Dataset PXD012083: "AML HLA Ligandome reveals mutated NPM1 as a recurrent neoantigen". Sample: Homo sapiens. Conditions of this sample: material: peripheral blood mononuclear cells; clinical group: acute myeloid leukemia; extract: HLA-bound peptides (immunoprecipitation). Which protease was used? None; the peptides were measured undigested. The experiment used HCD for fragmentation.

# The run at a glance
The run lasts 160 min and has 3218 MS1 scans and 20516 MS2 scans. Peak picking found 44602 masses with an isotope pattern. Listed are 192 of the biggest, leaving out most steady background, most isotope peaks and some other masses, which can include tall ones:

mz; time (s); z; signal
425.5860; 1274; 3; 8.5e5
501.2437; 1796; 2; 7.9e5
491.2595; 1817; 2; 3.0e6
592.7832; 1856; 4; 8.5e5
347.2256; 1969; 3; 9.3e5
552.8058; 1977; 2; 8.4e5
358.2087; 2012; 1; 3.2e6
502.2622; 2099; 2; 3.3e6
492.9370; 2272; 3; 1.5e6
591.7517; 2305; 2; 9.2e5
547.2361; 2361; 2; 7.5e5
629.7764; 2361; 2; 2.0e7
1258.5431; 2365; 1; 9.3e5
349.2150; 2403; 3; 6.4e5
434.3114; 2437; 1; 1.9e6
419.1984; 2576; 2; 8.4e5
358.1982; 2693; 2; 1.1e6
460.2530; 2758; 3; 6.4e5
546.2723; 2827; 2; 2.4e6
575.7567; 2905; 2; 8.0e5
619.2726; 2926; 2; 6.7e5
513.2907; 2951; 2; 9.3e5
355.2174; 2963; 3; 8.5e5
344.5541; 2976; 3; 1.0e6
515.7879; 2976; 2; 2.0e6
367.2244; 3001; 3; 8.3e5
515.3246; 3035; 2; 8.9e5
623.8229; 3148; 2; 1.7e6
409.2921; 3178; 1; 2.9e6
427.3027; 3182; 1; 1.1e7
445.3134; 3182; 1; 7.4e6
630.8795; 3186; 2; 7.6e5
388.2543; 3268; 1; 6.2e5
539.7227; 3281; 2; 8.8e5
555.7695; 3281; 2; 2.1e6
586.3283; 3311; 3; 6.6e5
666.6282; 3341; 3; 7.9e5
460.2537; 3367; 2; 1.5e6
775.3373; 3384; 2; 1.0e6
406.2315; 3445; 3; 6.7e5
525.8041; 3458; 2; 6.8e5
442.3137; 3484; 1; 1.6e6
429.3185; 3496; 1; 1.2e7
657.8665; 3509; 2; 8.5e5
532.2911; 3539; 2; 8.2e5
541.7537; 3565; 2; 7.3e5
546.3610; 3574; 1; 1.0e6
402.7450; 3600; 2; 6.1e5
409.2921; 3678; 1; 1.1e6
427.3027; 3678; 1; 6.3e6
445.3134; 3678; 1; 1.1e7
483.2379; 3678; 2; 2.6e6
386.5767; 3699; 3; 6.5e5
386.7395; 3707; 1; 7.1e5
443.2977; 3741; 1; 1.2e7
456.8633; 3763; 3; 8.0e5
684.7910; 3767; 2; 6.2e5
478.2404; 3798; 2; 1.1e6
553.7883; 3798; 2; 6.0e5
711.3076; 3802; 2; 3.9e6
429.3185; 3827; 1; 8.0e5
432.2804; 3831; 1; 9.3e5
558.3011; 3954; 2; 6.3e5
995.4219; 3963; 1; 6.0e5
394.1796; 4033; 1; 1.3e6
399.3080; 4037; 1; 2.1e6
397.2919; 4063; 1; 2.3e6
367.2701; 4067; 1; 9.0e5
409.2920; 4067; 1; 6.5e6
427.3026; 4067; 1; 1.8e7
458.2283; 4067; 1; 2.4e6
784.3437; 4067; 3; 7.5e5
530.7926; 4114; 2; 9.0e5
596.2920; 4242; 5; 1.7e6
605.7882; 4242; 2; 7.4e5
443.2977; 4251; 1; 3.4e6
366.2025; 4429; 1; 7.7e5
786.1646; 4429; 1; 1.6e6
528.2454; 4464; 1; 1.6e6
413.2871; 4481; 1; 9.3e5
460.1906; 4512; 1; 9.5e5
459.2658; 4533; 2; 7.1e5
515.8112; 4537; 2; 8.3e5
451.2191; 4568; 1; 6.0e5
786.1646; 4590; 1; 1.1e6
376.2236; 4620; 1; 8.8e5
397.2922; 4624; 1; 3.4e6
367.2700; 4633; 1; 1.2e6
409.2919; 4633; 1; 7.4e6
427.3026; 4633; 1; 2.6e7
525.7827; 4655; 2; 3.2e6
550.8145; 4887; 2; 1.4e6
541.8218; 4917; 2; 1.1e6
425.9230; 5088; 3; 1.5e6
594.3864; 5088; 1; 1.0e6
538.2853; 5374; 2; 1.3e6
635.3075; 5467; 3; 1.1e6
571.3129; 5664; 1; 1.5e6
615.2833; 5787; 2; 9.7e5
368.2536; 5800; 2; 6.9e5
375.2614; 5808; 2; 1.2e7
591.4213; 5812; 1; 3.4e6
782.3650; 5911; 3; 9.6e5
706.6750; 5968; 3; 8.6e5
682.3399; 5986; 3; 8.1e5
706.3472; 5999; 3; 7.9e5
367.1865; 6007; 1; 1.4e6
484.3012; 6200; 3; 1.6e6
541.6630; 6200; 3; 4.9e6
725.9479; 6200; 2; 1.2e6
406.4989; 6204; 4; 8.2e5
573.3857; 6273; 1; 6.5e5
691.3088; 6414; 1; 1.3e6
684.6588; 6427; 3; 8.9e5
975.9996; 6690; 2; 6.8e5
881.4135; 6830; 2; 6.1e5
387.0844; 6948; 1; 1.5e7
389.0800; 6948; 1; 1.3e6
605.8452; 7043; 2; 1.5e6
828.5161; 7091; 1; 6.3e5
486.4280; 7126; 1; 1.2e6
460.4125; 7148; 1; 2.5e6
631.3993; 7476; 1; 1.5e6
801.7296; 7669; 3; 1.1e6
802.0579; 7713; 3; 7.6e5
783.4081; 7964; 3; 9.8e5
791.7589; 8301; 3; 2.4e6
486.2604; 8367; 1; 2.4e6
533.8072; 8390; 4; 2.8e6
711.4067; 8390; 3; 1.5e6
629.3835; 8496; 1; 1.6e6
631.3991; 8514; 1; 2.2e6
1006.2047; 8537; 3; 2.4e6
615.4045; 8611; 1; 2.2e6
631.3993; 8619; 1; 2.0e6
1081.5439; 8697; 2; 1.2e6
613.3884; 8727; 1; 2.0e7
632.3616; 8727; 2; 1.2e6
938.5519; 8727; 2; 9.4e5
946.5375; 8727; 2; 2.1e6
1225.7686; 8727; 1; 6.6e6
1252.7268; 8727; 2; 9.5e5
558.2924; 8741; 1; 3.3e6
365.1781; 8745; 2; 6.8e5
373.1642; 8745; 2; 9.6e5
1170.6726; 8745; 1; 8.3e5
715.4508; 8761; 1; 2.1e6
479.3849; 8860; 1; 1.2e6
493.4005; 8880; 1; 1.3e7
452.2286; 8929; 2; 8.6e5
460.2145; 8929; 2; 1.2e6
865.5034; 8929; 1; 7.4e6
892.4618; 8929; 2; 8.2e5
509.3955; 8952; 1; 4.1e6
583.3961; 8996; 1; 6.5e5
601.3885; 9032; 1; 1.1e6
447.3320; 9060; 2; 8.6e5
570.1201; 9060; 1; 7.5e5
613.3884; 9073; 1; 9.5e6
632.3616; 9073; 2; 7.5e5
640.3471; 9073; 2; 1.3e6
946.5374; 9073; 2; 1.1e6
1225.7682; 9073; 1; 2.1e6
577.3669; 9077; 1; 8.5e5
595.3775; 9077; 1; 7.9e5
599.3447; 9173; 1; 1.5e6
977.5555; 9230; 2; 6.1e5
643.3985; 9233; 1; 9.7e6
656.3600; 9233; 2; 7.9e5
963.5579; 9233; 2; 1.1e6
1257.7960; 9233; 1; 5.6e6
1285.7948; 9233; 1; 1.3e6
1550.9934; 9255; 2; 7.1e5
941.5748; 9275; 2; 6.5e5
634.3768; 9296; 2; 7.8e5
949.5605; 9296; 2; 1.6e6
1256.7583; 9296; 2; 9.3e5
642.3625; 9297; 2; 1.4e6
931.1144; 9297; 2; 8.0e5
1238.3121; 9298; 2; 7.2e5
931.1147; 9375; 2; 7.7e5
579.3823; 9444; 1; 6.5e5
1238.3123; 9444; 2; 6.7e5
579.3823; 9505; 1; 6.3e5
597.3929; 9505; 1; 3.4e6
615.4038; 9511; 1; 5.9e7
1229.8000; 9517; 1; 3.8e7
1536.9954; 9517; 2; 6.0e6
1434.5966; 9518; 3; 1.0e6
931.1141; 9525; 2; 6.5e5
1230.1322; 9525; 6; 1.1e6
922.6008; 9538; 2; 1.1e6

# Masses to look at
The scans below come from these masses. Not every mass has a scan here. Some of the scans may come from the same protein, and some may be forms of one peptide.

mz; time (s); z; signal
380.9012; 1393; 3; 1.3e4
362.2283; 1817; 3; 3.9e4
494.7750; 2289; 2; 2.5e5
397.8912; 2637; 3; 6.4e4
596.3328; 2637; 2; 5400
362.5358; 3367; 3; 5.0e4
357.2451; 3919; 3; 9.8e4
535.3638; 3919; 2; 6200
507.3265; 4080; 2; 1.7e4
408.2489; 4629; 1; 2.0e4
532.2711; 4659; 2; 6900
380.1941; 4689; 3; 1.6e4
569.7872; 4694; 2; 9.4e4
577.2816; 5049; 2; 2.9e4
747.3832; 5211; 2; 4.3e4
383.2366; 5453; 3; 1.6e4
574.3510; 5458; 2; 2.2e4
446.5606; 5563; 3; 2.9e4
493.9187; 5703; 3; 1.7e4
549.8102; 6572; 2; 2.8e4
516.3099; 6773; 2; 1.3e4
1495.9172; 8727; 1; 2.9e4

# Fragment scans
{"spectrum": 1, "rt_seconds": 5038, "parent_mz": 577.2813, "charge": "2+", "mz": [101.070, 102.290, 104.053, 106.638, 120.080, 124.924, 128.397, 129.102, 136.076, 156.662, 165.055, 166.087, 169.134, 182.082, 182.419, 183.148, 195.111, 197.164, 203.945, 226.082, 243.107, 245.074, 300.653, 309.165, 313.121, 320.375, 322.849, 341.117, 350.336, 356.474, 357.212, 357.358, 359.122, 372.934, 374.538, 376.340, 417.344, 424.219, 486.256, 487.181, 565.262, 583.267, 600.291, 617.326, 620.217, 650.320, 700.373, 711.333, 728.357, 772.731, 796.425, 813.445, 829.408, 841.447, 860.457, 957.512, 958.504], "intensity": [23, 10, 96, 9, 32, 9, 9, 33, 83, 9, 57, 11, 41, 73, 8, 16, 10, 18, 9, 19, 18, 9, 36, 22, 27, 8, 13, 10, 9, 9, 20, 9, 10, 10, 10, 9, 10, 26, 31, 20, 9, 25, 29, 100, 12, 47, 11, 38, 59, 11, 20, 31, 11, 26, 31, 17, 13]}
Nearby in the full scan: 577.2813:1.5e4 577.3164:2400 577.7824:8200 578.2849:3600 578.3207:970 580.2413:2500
First choice: KIDENQLMY
How sure: confident
Protein: Erbin (ERBIN, Q96RT1)
Annotated peaks:
Imm-Q: 101.07
Imm-M: 104.05
Imm-Y: 136.08
y1: 182.08
b5²⁺: 300.65
y2: 313.12
b3: 357.21
internal DEN: 359.12
b4: 486.26
internal DENQ: 487.18
b5-NH3: 583.27
b5: 600.29
b6-NH3: 711.33
b6: 728.36
a7: 813.45
b7: 841.45

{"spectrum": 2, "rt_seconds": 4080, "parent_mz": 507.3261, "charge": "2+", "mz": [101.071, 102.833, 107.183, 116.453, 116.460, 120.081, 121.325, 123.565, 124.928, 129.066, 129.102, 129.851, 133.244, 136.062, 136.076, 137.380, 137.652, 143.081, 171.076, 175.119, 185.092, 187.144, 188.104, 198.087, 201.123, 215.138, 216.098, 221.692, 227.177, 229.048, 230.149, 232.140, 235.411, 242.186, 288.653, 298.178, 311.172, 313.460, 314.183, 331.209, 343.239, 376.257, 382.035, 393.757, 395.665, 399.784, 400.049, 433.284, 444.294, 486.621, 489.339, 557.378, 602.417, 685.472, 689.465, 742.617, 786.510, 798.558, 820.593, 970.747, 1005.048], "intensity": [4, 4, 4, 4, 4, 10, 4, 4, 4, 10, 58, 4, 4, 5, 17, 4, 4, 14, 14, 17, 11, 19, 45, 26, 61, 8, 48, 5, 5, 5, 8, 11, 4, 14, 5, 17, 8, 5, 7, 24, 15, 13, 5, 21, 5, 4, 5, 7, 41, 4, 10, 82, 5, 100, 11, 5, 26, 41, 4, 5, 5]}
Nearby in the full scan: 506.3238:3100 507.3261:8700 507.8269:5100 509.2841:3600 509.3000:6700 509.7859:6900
First choice: NTIKLIVGR
How sure: confident
Protein: Phospholipid phosphatase 4 (PLPP4, Q5VZY2) (or a close relative)
Annotated peaks:
y1: 175.12
internal TI-CO: 187.14
a2: 188.10
b2-H2O: 198.09
internal TI: 215.14
b2: 216.10
internal LI: 227.18
y2: 232.14
internal IK: 242.19
b3-H2O: 311.17
y3-NH3: 314.18
y3: 331.21
y6²⁺: 343.24
y7²⁺: 399.78
y4: 444.29
y5: 557.38
y6: 685.47
y7: 798.56

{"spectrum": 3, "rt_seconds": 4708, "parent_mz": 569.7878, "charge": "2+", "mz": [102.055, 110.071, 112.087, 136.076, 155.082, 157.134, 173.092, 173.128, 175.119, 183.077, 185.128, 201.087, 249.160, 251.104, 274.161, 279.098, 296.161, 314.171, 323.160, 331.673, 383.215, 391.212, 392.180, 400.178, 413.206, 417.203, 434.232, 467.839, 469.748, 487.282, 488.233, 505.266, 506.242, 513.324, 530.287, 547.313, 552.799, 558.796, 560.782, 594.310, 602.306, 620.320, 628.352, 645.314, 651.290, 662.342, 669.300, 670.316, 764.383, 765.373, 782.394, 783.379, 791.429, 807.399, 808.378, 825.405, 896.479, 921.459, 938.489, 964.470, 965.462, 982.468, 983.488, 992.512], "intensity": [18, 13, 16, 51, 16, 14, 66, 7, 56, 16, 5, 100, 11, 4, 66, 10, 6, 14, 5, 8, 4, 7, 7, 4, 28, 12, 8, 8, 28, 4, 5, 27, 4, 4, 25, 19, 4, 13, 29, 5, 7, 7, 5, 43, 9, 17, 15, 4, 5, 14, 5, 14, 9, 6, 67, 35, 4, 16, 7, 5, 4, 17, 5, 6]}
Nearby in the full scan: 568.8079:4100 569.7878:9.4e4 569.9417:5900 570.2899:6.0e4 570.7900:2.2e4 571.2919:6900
First choice: EAIYDICRR
How sure: confident
Protein: Tubulin alpha-1B chain (TUBA1B, P68363) (or a close relative)
Annotated peaks:
a1: 102.06
Imm-R-NH3: 112.09
Imm-Y: 136.08
internal AI-CO: 157.13
a2: 173.09
y1: 175.12
b2-H2O: 183.08
internal AI: 185.13
b2: 201.09
internal YD-CO: 251.10
y4²⁺: 274.16
internal YD: 279.10
b3-H2O: 296.16
b3: 314.17
y5-NH3²⁺: 323.16
y5²⁺: 331.67
internal IYD: 392.18
y6²⁺: 413.21
y3-NH3: 417.20
y3: 434.23
y7²⁺: 469.75
internal DICR: 488.23
y8²⁺: 505.27
y4-NH3: 530.29
y4: 547.31
precursor-H2O²⁺: 560.78
y5-NH3: 645.31
y5: 662.34
y6-H2O: 807.40
y6-NH3: 808.38
y6: 825.41
y7-NH3: 921.46
y7: 938.49

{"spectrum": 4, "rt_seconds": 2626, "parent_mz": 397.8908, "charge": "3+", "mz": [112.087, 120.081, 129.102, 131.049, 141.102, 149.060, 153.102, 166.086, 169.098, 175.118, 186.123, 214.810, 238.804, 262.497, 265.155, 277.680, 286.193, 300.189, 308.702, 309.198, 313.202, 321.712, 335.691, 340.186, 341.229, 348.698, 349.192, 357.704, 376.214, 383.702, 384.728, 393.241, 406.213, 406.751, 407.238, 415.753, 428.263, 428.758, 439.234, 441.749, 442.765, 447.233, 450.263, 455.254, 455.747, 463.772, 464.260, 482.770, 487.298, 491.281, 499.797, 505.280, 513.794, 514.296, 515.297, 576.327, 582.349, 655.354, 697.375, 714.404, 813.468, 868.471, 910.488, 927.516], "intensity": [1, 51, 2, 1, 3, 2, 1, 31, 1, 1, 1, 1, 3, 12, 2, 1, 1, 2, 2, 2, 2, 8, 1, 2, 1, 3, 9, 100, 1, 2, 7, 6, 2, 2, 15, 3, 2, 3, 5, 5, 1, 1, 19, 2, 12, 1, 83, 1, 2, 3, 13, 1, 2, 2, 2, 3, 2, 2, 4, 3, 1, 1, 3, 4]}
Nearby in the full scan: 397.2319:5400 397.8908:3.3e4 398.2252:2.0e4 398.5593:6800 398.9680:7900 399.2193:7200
First choice: RRKGTDVNVF
How sure: confident
Protein: Annexin A1 (ANXA1, P04083)
Annotated peaks:
Imm-R-NH3: 112.09
Imm-F: 120.08
y1: 166.09
internal KG: 186.12
y2: 265.16
b5²⁺: 300.19
b6-H2O²⁺: 348.70
b6-NH3²⁺: 349.19
b6²⁺: 357.70
b7²⁺: 407.24
b8-H2O²⁺: 455.25
b8-NH3²⁺: 455.75
b8²⁺: 464.26
b9-NH3²⁺: 505.28
b9²⁺: 513.79
b9²⁺ isotope: 514.30
b5-NH3: 582.35
b6-NH3: 697.38
b6: 714.40
b7: 813.47
b8-NH3: 910.49
b8: 927.52

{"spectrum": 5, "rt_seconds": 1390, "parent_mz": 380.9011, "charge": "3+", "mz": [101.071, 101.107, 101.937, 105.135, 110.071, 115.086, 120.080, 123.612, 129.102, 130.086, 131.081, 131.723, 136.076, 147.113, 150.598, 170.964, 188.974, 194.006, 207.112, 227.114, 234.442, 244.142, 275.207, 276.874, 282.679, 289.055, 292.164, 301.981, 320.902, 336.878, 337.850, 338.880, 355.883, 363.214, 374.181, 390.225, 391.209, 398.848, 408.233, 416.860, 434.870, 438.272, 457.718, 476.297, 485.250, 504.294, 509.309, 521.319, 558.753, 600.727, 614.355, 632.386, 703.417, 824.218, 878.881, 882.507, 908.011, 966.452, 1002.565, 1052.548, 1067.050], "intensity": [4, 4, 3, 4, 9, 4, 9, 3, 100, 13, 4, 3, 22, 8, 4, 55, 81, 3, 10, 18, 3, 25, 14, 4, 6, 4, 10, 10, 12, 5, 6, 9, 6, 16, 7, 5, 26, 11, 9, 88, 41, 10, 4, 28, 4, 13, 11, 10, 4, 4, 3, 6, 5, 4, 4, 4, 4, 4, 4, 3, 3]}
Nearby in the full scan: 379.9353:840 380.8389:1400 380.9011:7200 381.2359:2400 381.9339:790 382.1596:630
First choice: SRFIKAYKK
How sure: confident
Protein: Formin-like protein 1 (FMNL1, O95466)
Annotated peaks:
Imm-K: 101.11
Imm-F: 120.08
y1-H2O: 129.10
y1-NH3: 130.09
Imm-Y: 136.08
y1: 147.11
b2-NH3: 227.11
b2: 244.14
y2: 275.21
a3: 363.21
b3-NH3: 374.18
b3: 391.21
y3: 438.27
a4: 476.30
b4: 504.29
y4: 509.31
b5: 632.39
b6: 703.42

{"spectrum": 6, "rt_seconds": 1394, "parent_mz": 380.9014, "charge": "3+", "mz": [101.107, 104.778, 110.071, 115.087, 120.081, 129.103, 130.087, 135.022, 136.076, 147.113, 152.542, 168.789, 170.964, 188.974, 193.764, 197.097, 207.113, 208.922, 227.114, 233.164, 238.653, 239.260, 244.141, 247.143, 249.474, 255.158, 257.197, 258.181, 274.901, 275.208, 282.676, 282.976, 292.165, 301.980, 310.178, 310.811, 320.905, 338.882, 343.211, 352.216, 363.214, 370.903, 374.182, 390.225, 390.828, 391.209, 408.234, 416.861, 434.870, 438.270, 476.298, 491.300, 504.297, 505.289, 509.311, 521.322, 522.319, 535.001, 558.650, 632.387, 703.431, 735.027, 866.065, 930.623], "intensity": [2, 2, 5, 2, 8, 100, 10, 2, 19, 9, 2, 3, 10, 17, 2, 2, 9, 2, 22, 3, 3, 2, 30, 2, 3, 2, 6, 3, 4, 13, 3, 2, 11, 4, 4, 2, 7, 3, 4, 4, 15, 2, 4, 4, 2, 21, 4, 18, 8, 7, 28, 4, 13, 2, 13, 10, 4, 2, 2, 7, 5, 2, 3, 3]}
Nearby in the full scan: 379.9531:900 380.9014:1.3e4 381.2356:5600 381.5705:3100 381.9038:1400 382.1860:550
The same precursor as scan 5 and at about the same time. The peaks in common include scan 5's b3, b4, b5, b6, y1, y2, y3 and y4.
First choice: SRFIKAYKK
How sure: confident
Protein: Formin-like protein 1 (FMNL1, O95466)
Annotated peaks:
Imm-K: 101.11
Imm-F: 120.08
y1-H2O: 129.10
y1-NH3: 130.09
Imm-Y: 136.08
y1: 147.11
b2-NH3: 227.11
b2: 244.14
y4²⁺: 255.16
y2-H2O: 257.20
y2-NH3: 258.18
y2: 275.21
b6-H2O²⁺: 343.21
b6²⁺: 352.22
a3: 363.21
b3-NH3: 374.18
b3: 391.21
y3: 438.27
a4: 476.30
y4-H2O: 491.30
b4: 504.30
y4: 509.31
b5: 632.39
b6: 703.43

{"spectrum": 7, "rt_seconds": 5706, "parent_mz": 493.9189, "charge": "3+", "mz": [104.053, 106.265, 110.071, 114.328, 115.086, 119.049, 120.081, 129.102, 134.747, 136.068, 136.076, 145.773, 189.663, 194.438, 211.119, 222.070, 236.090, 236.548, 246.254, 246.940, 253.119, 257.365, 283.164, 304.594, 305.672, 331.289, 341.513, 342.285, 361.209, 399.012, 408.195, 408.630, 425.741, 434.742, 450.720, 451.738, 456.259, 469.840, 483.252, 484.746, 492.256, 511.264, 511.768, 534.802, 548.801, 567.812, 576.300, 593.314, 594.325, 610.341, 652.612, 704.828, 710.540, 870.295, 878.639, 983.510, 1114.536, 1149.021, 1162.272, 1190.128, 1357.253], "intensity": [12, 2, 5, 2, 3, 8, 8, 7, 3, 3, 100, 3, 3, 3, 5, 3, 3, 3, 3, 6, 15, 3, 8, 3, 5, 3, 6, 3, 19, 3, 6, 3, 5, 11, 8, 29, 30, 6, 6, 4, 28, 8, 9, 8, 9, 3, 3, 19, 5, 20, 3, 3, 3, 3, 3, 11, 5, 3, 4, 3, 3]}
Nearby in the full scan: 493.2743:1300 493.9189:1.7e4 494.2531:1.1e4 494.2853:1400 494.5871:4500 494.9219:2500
First choice: ARLDHKFDLMYA
How sure: confident
Protein: Tubulin alpha-1B chain (TUBA1B, P68363) (or a close relative)
Annotated peaks:
Imm-M: 104.05
Imm-H: 110.07
Imm-F: 120.08
Imm-Y: 136.08
b2-NH3: 211.12
y2: 253.12
b6²⁺: 361.21
internal LMY: 408.20
b7-H2O²⁺: 425.74
b7²⁺: 434.74
b4: 456.26
b8-H2O²⁺: 483.25
b8²⁺: 492.26
b9²⁺: 548.80
b5: 593.31
b8: 983.51

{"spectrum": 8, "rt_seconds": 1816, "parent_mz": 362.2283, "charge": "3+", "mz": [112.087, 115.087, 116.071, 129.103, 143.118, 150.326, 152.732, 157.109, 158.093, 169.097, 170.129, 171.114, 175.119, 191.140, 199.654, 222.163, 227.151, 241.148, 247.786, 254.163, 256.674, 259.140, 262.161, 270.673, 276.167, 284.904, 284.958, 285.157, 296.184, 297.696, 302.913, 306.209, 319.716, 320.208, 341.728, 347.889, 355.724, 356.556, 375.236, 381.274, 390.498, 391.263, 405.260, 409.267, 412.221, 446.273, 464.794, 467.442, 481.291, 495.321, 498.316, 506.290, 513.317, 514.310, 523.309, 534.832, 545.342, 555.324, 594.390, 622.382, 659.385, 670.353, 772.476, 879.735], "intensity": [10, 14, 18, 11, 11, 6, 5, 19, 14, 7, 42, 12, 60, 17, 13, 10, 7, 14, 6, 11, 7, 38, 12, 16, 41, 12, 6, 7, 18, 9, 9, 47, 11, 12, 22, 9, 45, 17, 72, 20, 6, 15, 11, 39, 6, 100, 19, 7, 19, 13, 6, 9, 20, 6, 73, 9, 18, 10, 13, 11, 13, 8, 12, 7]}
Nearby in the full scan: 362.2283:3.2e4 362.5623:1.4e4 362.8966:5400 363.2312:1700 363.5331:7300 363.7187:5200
First choice: RRINVAVTR
How sure: confident
Protein: DNA-binding protein SMUBP-2 (IGHMBP2, P38935)
Annotated peaks:
Imm-R-NH3: 112.09
internal VA-CO: 143.12
b2²⁺: 157.11
y1-NH3: 158.09
internal VA: 171.11
y1: 175.12
y2-NH3: 259.14
b4-NH3²⁺: 262.16
b4²⁺: 270.67
y2: 276.17
internal NVA: 285.16
b2-NH3: 296.18
b5²⁺: 320.21
b6²⁺: 355.72
precursor-NH3³⁺: 356.56
y3: 375.24
b7²⁺: 405.26
b3-NH3: 409.27
y4: 446.27
y8²⁺: 464.79
b4-NH3: 523.31
y5: 545.34
b5-NH3: 622.38
y6: 659.39
y7: 772.48

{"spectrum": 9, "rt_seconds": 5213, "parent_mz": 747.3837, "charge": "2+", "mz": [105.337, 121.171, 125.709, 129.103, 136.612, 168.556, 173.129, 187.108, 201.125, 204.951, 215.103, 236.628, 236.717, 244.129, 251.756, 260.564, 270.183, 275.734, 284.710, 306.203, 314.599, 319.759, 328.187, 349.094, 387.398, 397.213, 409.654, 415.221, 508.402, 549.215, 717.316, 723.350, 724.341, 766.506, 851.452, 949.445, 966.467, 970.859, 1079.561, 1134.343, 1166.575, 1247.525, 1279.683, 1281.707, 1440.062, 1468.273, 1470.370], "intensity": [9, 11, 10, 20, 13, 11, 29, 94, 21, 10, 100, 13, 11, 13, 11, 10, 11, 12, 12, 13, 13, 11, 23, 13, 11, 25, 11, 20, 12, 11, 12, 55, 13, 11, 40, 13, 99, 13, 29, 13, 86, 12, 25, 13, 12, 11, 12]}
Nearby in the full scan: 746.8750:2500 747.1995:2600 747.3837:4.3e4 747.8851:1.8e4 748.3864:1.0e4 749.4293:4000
First choice: DVISIDKTGENFR
How sure: confident
Protein: Small ribosomal subunit protein eS4, X isoform (RPS4X, P62701)
Annotated peaks:
internal IS-CO: 173.13
a2: 187.11
internal IS: 201.13
b2: 215.10
internal DK: 244.13
b3: 328.19
b4-H2O: 397.21
b4: 415.22
y6: 723.35
y7: 851.45
y8-NH3: 949.45
y8: 966.47
y9: 1079.56
y10: 1166.58
y11: 1279.68

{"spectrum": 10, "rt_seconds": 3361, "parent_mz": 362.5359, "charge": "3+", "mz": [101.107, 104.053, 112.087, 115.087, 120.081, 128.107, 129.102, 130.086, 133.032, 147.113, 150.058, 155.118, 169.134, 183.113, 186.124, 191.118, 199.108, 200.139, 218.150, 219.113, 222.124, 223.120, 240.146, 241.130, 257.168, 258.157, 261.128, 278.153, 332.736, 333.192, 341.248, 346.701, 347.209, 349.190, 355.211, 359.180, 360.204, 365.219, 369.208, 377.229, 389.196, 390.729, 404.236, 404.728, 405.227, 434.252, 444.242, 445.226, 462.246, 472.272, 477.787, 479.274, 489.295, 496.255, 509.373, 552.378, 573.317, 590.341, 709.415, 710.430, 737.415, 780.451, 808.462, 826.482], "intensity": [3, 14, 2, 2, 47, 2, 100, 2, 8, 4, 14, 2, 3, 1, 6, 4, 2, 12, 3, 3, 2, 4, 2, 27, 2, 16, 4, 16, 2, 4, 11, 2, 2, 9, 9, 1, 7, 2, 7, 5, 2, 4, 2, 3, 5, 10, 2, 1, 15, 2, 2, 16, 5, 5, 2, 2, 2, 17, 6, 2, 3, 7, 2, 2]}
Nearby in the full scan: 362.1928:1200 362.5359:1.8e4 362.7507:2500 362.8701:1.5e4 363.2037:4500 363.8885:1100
First choice: TRFGKFAKM
How sure: confident
Protein: 1-phosphatidylinositol 4,5-bisphosphate phosphodiesterase beta-2 (PLCB2, Q00722)
Annotated peaks:
Imm-K: 101.11
Imm-M: 104.05
Imm-R-NH3: 112.09
Imm-F: 120.08
y1: 150.06
internal GK: 186.12
internal FA-CO: 191.12
internal AK: 200.14
internal FA: 219.11
b2-H2O: 240.15
b2-NH3: 241.13
b2: 258.16
y2-NH3: 261.13
y2: 278.15
internal FGK: 333.19
internal KFA: 347.21
y3: 349.19
b6-H2O²⁺: 360.20
b6²⁺: 369.21
a3: 377.23
b7²⁺: 404.73
b3: 405.23
a4: 434.25
b4: 462.25
internal RFGK: 489.30
y4: 496.26
b5-NH3: 573.32
b5: 590.34
a6: 709.42
b6: 737.42

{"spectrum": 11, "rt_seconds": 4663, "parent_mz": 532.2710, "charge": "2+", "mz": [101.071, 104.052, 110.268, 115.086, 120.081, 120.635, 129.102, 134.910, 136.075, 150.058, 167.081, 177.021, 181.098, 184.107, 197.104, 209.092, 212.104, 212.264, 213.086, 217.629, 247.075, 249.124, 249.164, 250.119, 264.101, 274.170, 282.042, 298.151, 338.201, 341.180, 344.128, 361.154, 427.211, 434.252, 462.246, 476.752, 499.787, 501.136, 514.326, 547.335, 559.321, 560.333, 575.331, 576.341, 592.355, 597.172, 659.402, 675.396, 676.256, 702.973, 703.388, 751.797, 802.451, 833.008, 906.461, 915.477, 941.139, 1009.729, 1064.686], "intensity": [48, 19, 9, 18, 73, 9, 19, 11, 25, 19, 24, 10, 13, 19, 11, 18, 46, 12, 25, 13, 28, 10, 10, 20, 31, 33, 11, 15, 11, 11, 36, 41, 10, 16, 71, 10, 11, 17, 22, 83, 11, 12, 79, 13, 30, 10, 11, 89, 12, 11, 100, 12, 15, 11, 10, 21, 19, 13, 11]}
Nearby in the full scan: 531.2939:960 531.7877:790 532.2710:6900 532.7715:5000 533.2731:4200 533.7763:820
First choice: GRTFIQPNM
How sure: confident
Protein: Amidophosphoribosyltransferase (PPAT, Q06203)
Annotated peaks:
Imm-Q: 101.07
Imm-M: 104.05
Imm-F: 120.08
y1: 150.06
b2-NH3: 197.10
y2-NH3: 247.08
y2: 264.10
b3-NH3: 298.15
y3-NH3: 344.13
y3: 361.15
a4: 434.25
b4: 462.25
a5: 547.34
b5: 575.33
a6: 675.40
b6: 703.39

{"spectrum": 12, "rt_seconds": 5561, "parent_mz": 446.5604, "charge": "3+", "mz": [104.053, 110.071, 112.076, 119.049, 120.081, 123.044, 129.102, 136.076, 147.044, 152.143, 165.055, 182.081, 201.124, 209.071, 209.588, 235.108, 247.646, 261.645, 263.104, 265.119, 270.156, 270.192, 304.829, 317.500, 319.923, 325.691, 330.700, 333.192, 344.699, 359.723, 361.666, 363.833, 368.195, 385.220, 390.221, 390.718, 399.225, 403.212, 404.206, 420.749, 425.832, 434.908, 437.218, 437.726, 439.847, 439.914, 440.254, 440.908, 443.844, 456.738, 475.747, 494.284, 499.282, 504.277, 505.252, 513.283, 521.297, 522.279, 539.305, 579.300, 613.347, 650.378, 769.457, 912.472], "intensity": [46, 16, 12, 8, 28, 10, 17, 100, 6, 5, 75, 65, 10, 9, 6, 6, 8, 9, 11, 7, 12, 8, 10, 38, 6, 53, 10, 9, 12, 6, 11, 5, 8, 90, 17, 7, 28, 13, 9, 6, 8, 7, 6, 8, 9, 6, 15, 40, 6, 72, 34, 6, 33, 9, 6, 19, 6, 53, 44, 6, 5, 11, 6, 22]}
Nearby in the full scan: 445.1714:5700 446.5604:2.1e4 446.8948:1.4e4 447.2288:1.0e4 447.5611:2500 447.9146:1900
First choice: RLDHKFDLMY
How sure: confident
Protein: Tubulin alpha-1B chain (TUBA1B, P68363) (or a close relative)
Annotated peaks:
Imm-M: 104.05
Imm-H: 110.07
Imm-F: 120.08
Imm-Y: 136.08
y1: 182.08
internal FD-CO: 235.11
b4²⁺: 261.65
internal FD: 263.10
b2: 270.19
b5²⁺: 325.69
b3-NH3: 368.20
b3: 385.22
b6-H2O²⁺: 390.22
b6²⁺: 399.23
b7²⁺: 456.74
a4: 494.28
b4-NH3: 505.25
b8²⁺: 513.28
b4: 522.28
b5: 650.38
b7: 912.47

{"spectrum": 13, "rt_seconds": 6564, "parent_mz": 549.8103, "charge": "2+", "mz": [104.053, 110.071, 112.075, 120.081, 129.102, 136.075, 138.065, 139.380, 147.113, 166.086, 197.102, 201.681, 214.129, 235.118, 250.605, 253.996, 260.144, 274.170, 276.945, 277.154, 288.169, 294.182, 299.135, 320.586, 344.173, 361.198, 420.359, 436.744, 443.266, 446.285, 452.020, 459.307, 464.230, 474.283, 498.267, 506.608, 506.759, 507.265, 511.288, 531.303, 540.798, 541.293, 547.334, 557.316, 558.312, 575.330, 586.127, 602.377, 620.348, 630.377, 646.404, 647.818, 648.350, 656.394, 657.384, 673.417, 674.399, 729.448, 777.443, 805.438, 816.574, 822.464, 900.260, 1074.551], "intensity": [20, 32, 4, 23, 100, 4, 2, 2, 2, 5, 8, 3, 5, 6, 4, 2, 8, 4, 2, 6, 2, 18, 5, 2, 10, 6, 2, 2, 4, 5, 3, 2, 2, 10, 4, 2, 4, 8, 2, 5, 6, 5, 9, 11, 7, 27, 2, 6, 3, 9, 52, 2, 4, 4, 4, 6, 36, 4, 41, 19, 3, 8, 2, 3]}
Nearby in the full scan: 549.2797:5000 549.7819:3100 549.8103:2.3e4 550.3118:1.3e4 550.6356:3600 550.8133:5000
First choice: GRFITVMKF
How sure: confident
Protein: Ribosome biogenesis protein BMS1 homolog (BMS1, Q14692)
Annotated peaks:
Imm-M: 104.05
Imm-F: 120.08
y1: 166.09
b2-NH3: 197.10
b2: 214.13
y2-NH3: 277.15
b5²⁺: 288.17
y2: 294.18
b3-NH3: 344.17
b3: 361.20
a4: 446.29
b4: 474.28
y4-NH3: 507.27
precursor-NH3²⁺: 541.29
a5: 547.33
b5-H2O: 557.32
b5: 575.33
a6: 646.40
b6-H2O: 656.39
b6: 674.40
a7: 777.44
b7: 805.44

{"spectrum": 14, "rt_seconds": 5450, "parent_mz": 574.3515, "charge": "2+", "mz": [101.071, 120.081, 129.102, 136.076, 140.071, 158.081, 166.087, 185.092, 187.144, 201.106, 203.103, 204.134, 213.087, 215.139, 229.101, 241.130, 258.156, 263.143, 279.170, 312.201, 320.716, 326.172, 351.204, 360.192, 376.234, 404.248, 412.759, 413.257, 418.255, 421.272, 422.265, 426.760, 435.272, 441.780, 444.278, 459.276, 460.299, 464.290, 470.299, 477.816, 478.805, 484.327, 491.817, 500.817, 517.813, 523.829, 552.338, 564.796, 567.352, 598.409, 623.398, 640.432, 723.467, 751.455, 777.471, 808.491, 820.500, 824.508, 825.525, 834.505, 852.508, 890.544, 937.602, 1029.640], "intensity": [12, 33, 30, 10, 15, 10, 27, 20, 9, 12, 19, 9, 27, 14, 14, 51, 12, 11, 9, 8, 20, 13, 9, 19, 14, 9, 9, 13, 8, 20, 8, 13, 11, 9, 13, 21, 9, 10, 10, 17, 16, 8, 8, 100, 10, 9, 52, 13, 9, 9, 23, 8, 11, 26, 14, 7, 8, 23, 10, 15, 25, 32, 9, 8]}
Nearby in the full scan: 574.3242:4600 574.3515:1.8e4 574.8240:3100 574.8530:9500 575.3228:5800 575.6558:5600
First choice: TRILRQTLF
How sure: confident
Protein: Proteasome subunit beta type-10 (PSMB10, P40306)
Annotated peaks:
Imm-Q: 101.07
Imm-F: 120.08
y1: 166.09
b2-NH3: 241.13
b2: 258.16
y2: 279.17
b5-NH3²⁺: 312.20
b5²⁺: 320.72
b6-NH3²⁺: 376.23
b7-NH3²⁺: 426.76
b7²⁺: 435.27
b4: 484.33
b8²⁺: 491.82
y8²⁺: 523.83
b5-NH3: 623.40
b5: 640.43
b6-NH3: 751.46
y6: 777.47
b7-NH3: 852.51
y7: 890.54
y8-NH3: 1029.64

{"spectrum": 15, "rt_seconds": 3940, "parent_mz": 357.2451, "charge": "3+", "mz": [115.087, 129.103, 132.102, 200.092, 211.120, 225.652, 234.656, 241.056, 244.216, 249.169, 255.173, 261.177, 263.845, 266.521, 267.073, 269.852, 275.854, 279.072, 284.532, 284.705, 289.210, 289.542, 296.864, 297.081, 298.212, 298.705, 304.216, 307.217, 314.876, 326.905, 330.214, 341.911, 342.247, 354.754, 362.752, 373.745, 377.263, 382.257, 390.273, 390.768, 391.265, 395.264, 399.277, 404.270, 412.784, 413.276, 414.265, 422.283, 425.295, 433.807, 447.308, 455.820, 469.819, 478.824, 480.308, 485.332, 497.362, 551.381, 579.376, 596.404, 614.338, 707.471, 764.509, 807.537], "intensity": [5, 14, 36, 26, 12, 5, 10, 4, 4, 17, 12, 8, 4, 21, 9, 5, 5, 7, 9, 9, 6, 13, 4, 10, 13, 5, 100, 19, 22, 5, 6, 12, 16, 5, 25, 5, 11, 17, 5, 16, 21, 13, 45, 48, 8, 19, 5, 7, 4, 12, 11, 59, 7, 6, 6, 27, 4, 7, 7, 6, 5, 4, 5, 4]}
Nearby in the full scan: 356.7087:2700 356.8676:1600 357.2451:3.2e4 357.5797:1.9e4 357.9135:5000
First choice: ARLRVKTLL
How sure: confident
Protein: Tyrosine-protein kinase Fes/Fps (FES, P07332)
Annotated peaks:
y1: 132.10
b2-NH3: 211.12
b4²⁺: 249.17
b5²⁺: 298.71
b6²⁺: 362.75
b7-H2O²⁺: 404.27
y7-H2O²⁺: 412.78
b7²⁺: 413.28
b8²⁺: 469.82
b4-NH3: 480.31
b5-NH3: 579.38
b5: 596.40
b6-NH3: 707.47
b7-H2O: 807.54

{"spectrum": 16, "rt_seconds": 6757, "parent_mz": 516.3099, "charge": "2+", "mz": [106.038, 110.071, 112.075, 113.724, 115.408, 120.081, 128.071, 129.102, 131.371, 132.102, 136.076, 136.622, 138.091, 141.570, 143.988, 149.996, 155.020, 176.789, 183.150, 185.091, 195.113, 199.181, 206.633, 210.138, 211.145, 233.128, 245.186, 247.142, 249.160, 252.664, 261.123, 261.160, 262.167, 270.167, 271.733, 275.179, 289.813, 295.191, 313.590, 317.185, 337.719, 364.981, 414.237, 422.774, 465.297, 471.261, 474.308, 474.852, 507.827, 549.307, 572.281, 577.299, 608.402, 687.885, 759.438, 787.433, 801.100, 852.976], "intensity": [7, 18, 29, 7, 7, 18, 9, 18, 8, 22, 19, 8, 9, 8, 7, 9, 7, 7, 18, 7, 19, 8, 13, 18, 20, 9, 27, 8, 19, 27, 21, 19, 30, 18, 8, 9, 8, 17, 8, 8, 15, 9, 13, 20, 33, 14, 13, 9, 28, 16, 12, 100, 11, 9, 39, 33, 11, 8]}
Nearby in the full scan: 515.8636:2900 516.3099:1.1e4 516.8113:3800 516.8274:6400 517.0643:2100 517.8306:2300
First choice: KTSPYPIIL
How sure: confident
Protein: 1-phosphatidylinositol 4,5-bisphosphate phosphodiesterase beta-2 (PLCB2, Q00722)
Annotated peaks:
y1: 132.10
Imm-Y: 136.08
y2: 245.19
b3: 317.19
b4: 414.24
internal PYPI: 471.26
a5: 549.31
b5: 577.30
a7: 759.44
b7: 787.43

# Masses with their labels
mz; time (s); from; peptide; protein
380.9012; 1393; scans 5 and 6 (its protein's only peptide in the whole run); SRFIKAYKK; FMNL1 (rests on one peptide)
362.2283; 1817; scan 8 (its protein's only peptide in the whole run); RRINVAVTR; IGHMBP2 (rests on one peptide)
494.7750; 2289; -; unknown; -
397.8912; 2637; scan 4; RRKGTDVNVF; ANXA1
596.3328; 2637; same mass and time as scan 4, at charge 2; RRKGTDVNVF; ANXA1
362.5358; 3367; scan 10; TRFGKFAKM; PLCB2
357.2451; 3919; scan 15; ARLRVKTLL; FES
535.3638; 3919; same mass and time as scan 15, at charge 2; ARLRVKTLL; FES
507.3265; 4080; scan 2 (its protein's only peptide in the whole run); NTIKLIVGR; PLPP4 (or a close relative) (rests on one peptide)
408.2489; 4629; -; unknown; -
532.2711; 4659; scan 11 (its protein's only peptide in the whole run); GRTFIQPNM; PPAT (rests on one peptide)
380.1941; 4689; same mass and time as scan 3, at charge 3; EAIYDICRR; TUBA1B (or a close relative)
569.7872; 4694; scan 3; EAIYDICRR; TUBA1B (or a close relative)
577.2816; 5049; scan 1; KIDENQLMY; ERBIN
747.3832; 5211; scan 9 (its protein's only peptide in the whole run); DVISIDKTGENFR; RPS4X (rests on one peptide)
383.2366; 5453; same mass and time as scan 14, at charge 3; TRILRQTLF; PSMB10
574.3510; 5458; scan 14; TRILRQTLF; PSMB10
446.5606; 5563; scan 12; RLDHKFDLMY; TUBA1B (or a close relative)
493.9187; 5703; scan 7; ARLDHKFDLMYA; TUBA1B (or a close relative)
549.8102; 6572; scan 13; GRFITVMKF; BMS1
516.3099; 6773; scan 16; KTSPYPIIL; PLCB2
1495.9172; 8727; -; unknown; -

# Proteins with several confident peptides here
- Scans 3, 7 and 12: 3 peptides of Tubulin alpha-1B chain (TUBA1B, P68363). These scans cover residues 207-215 and 389-400 of its 451 residues. Each could also come from a close relative.
- Scans 10 and 16: 2 peptides of 1-phosphatidylinositol 4,5-bisphosphate phosphodiesterase beta-2 (PLCB2, Q00722). These scans cover residues 67-75 and 397-405 of its 1185 residues.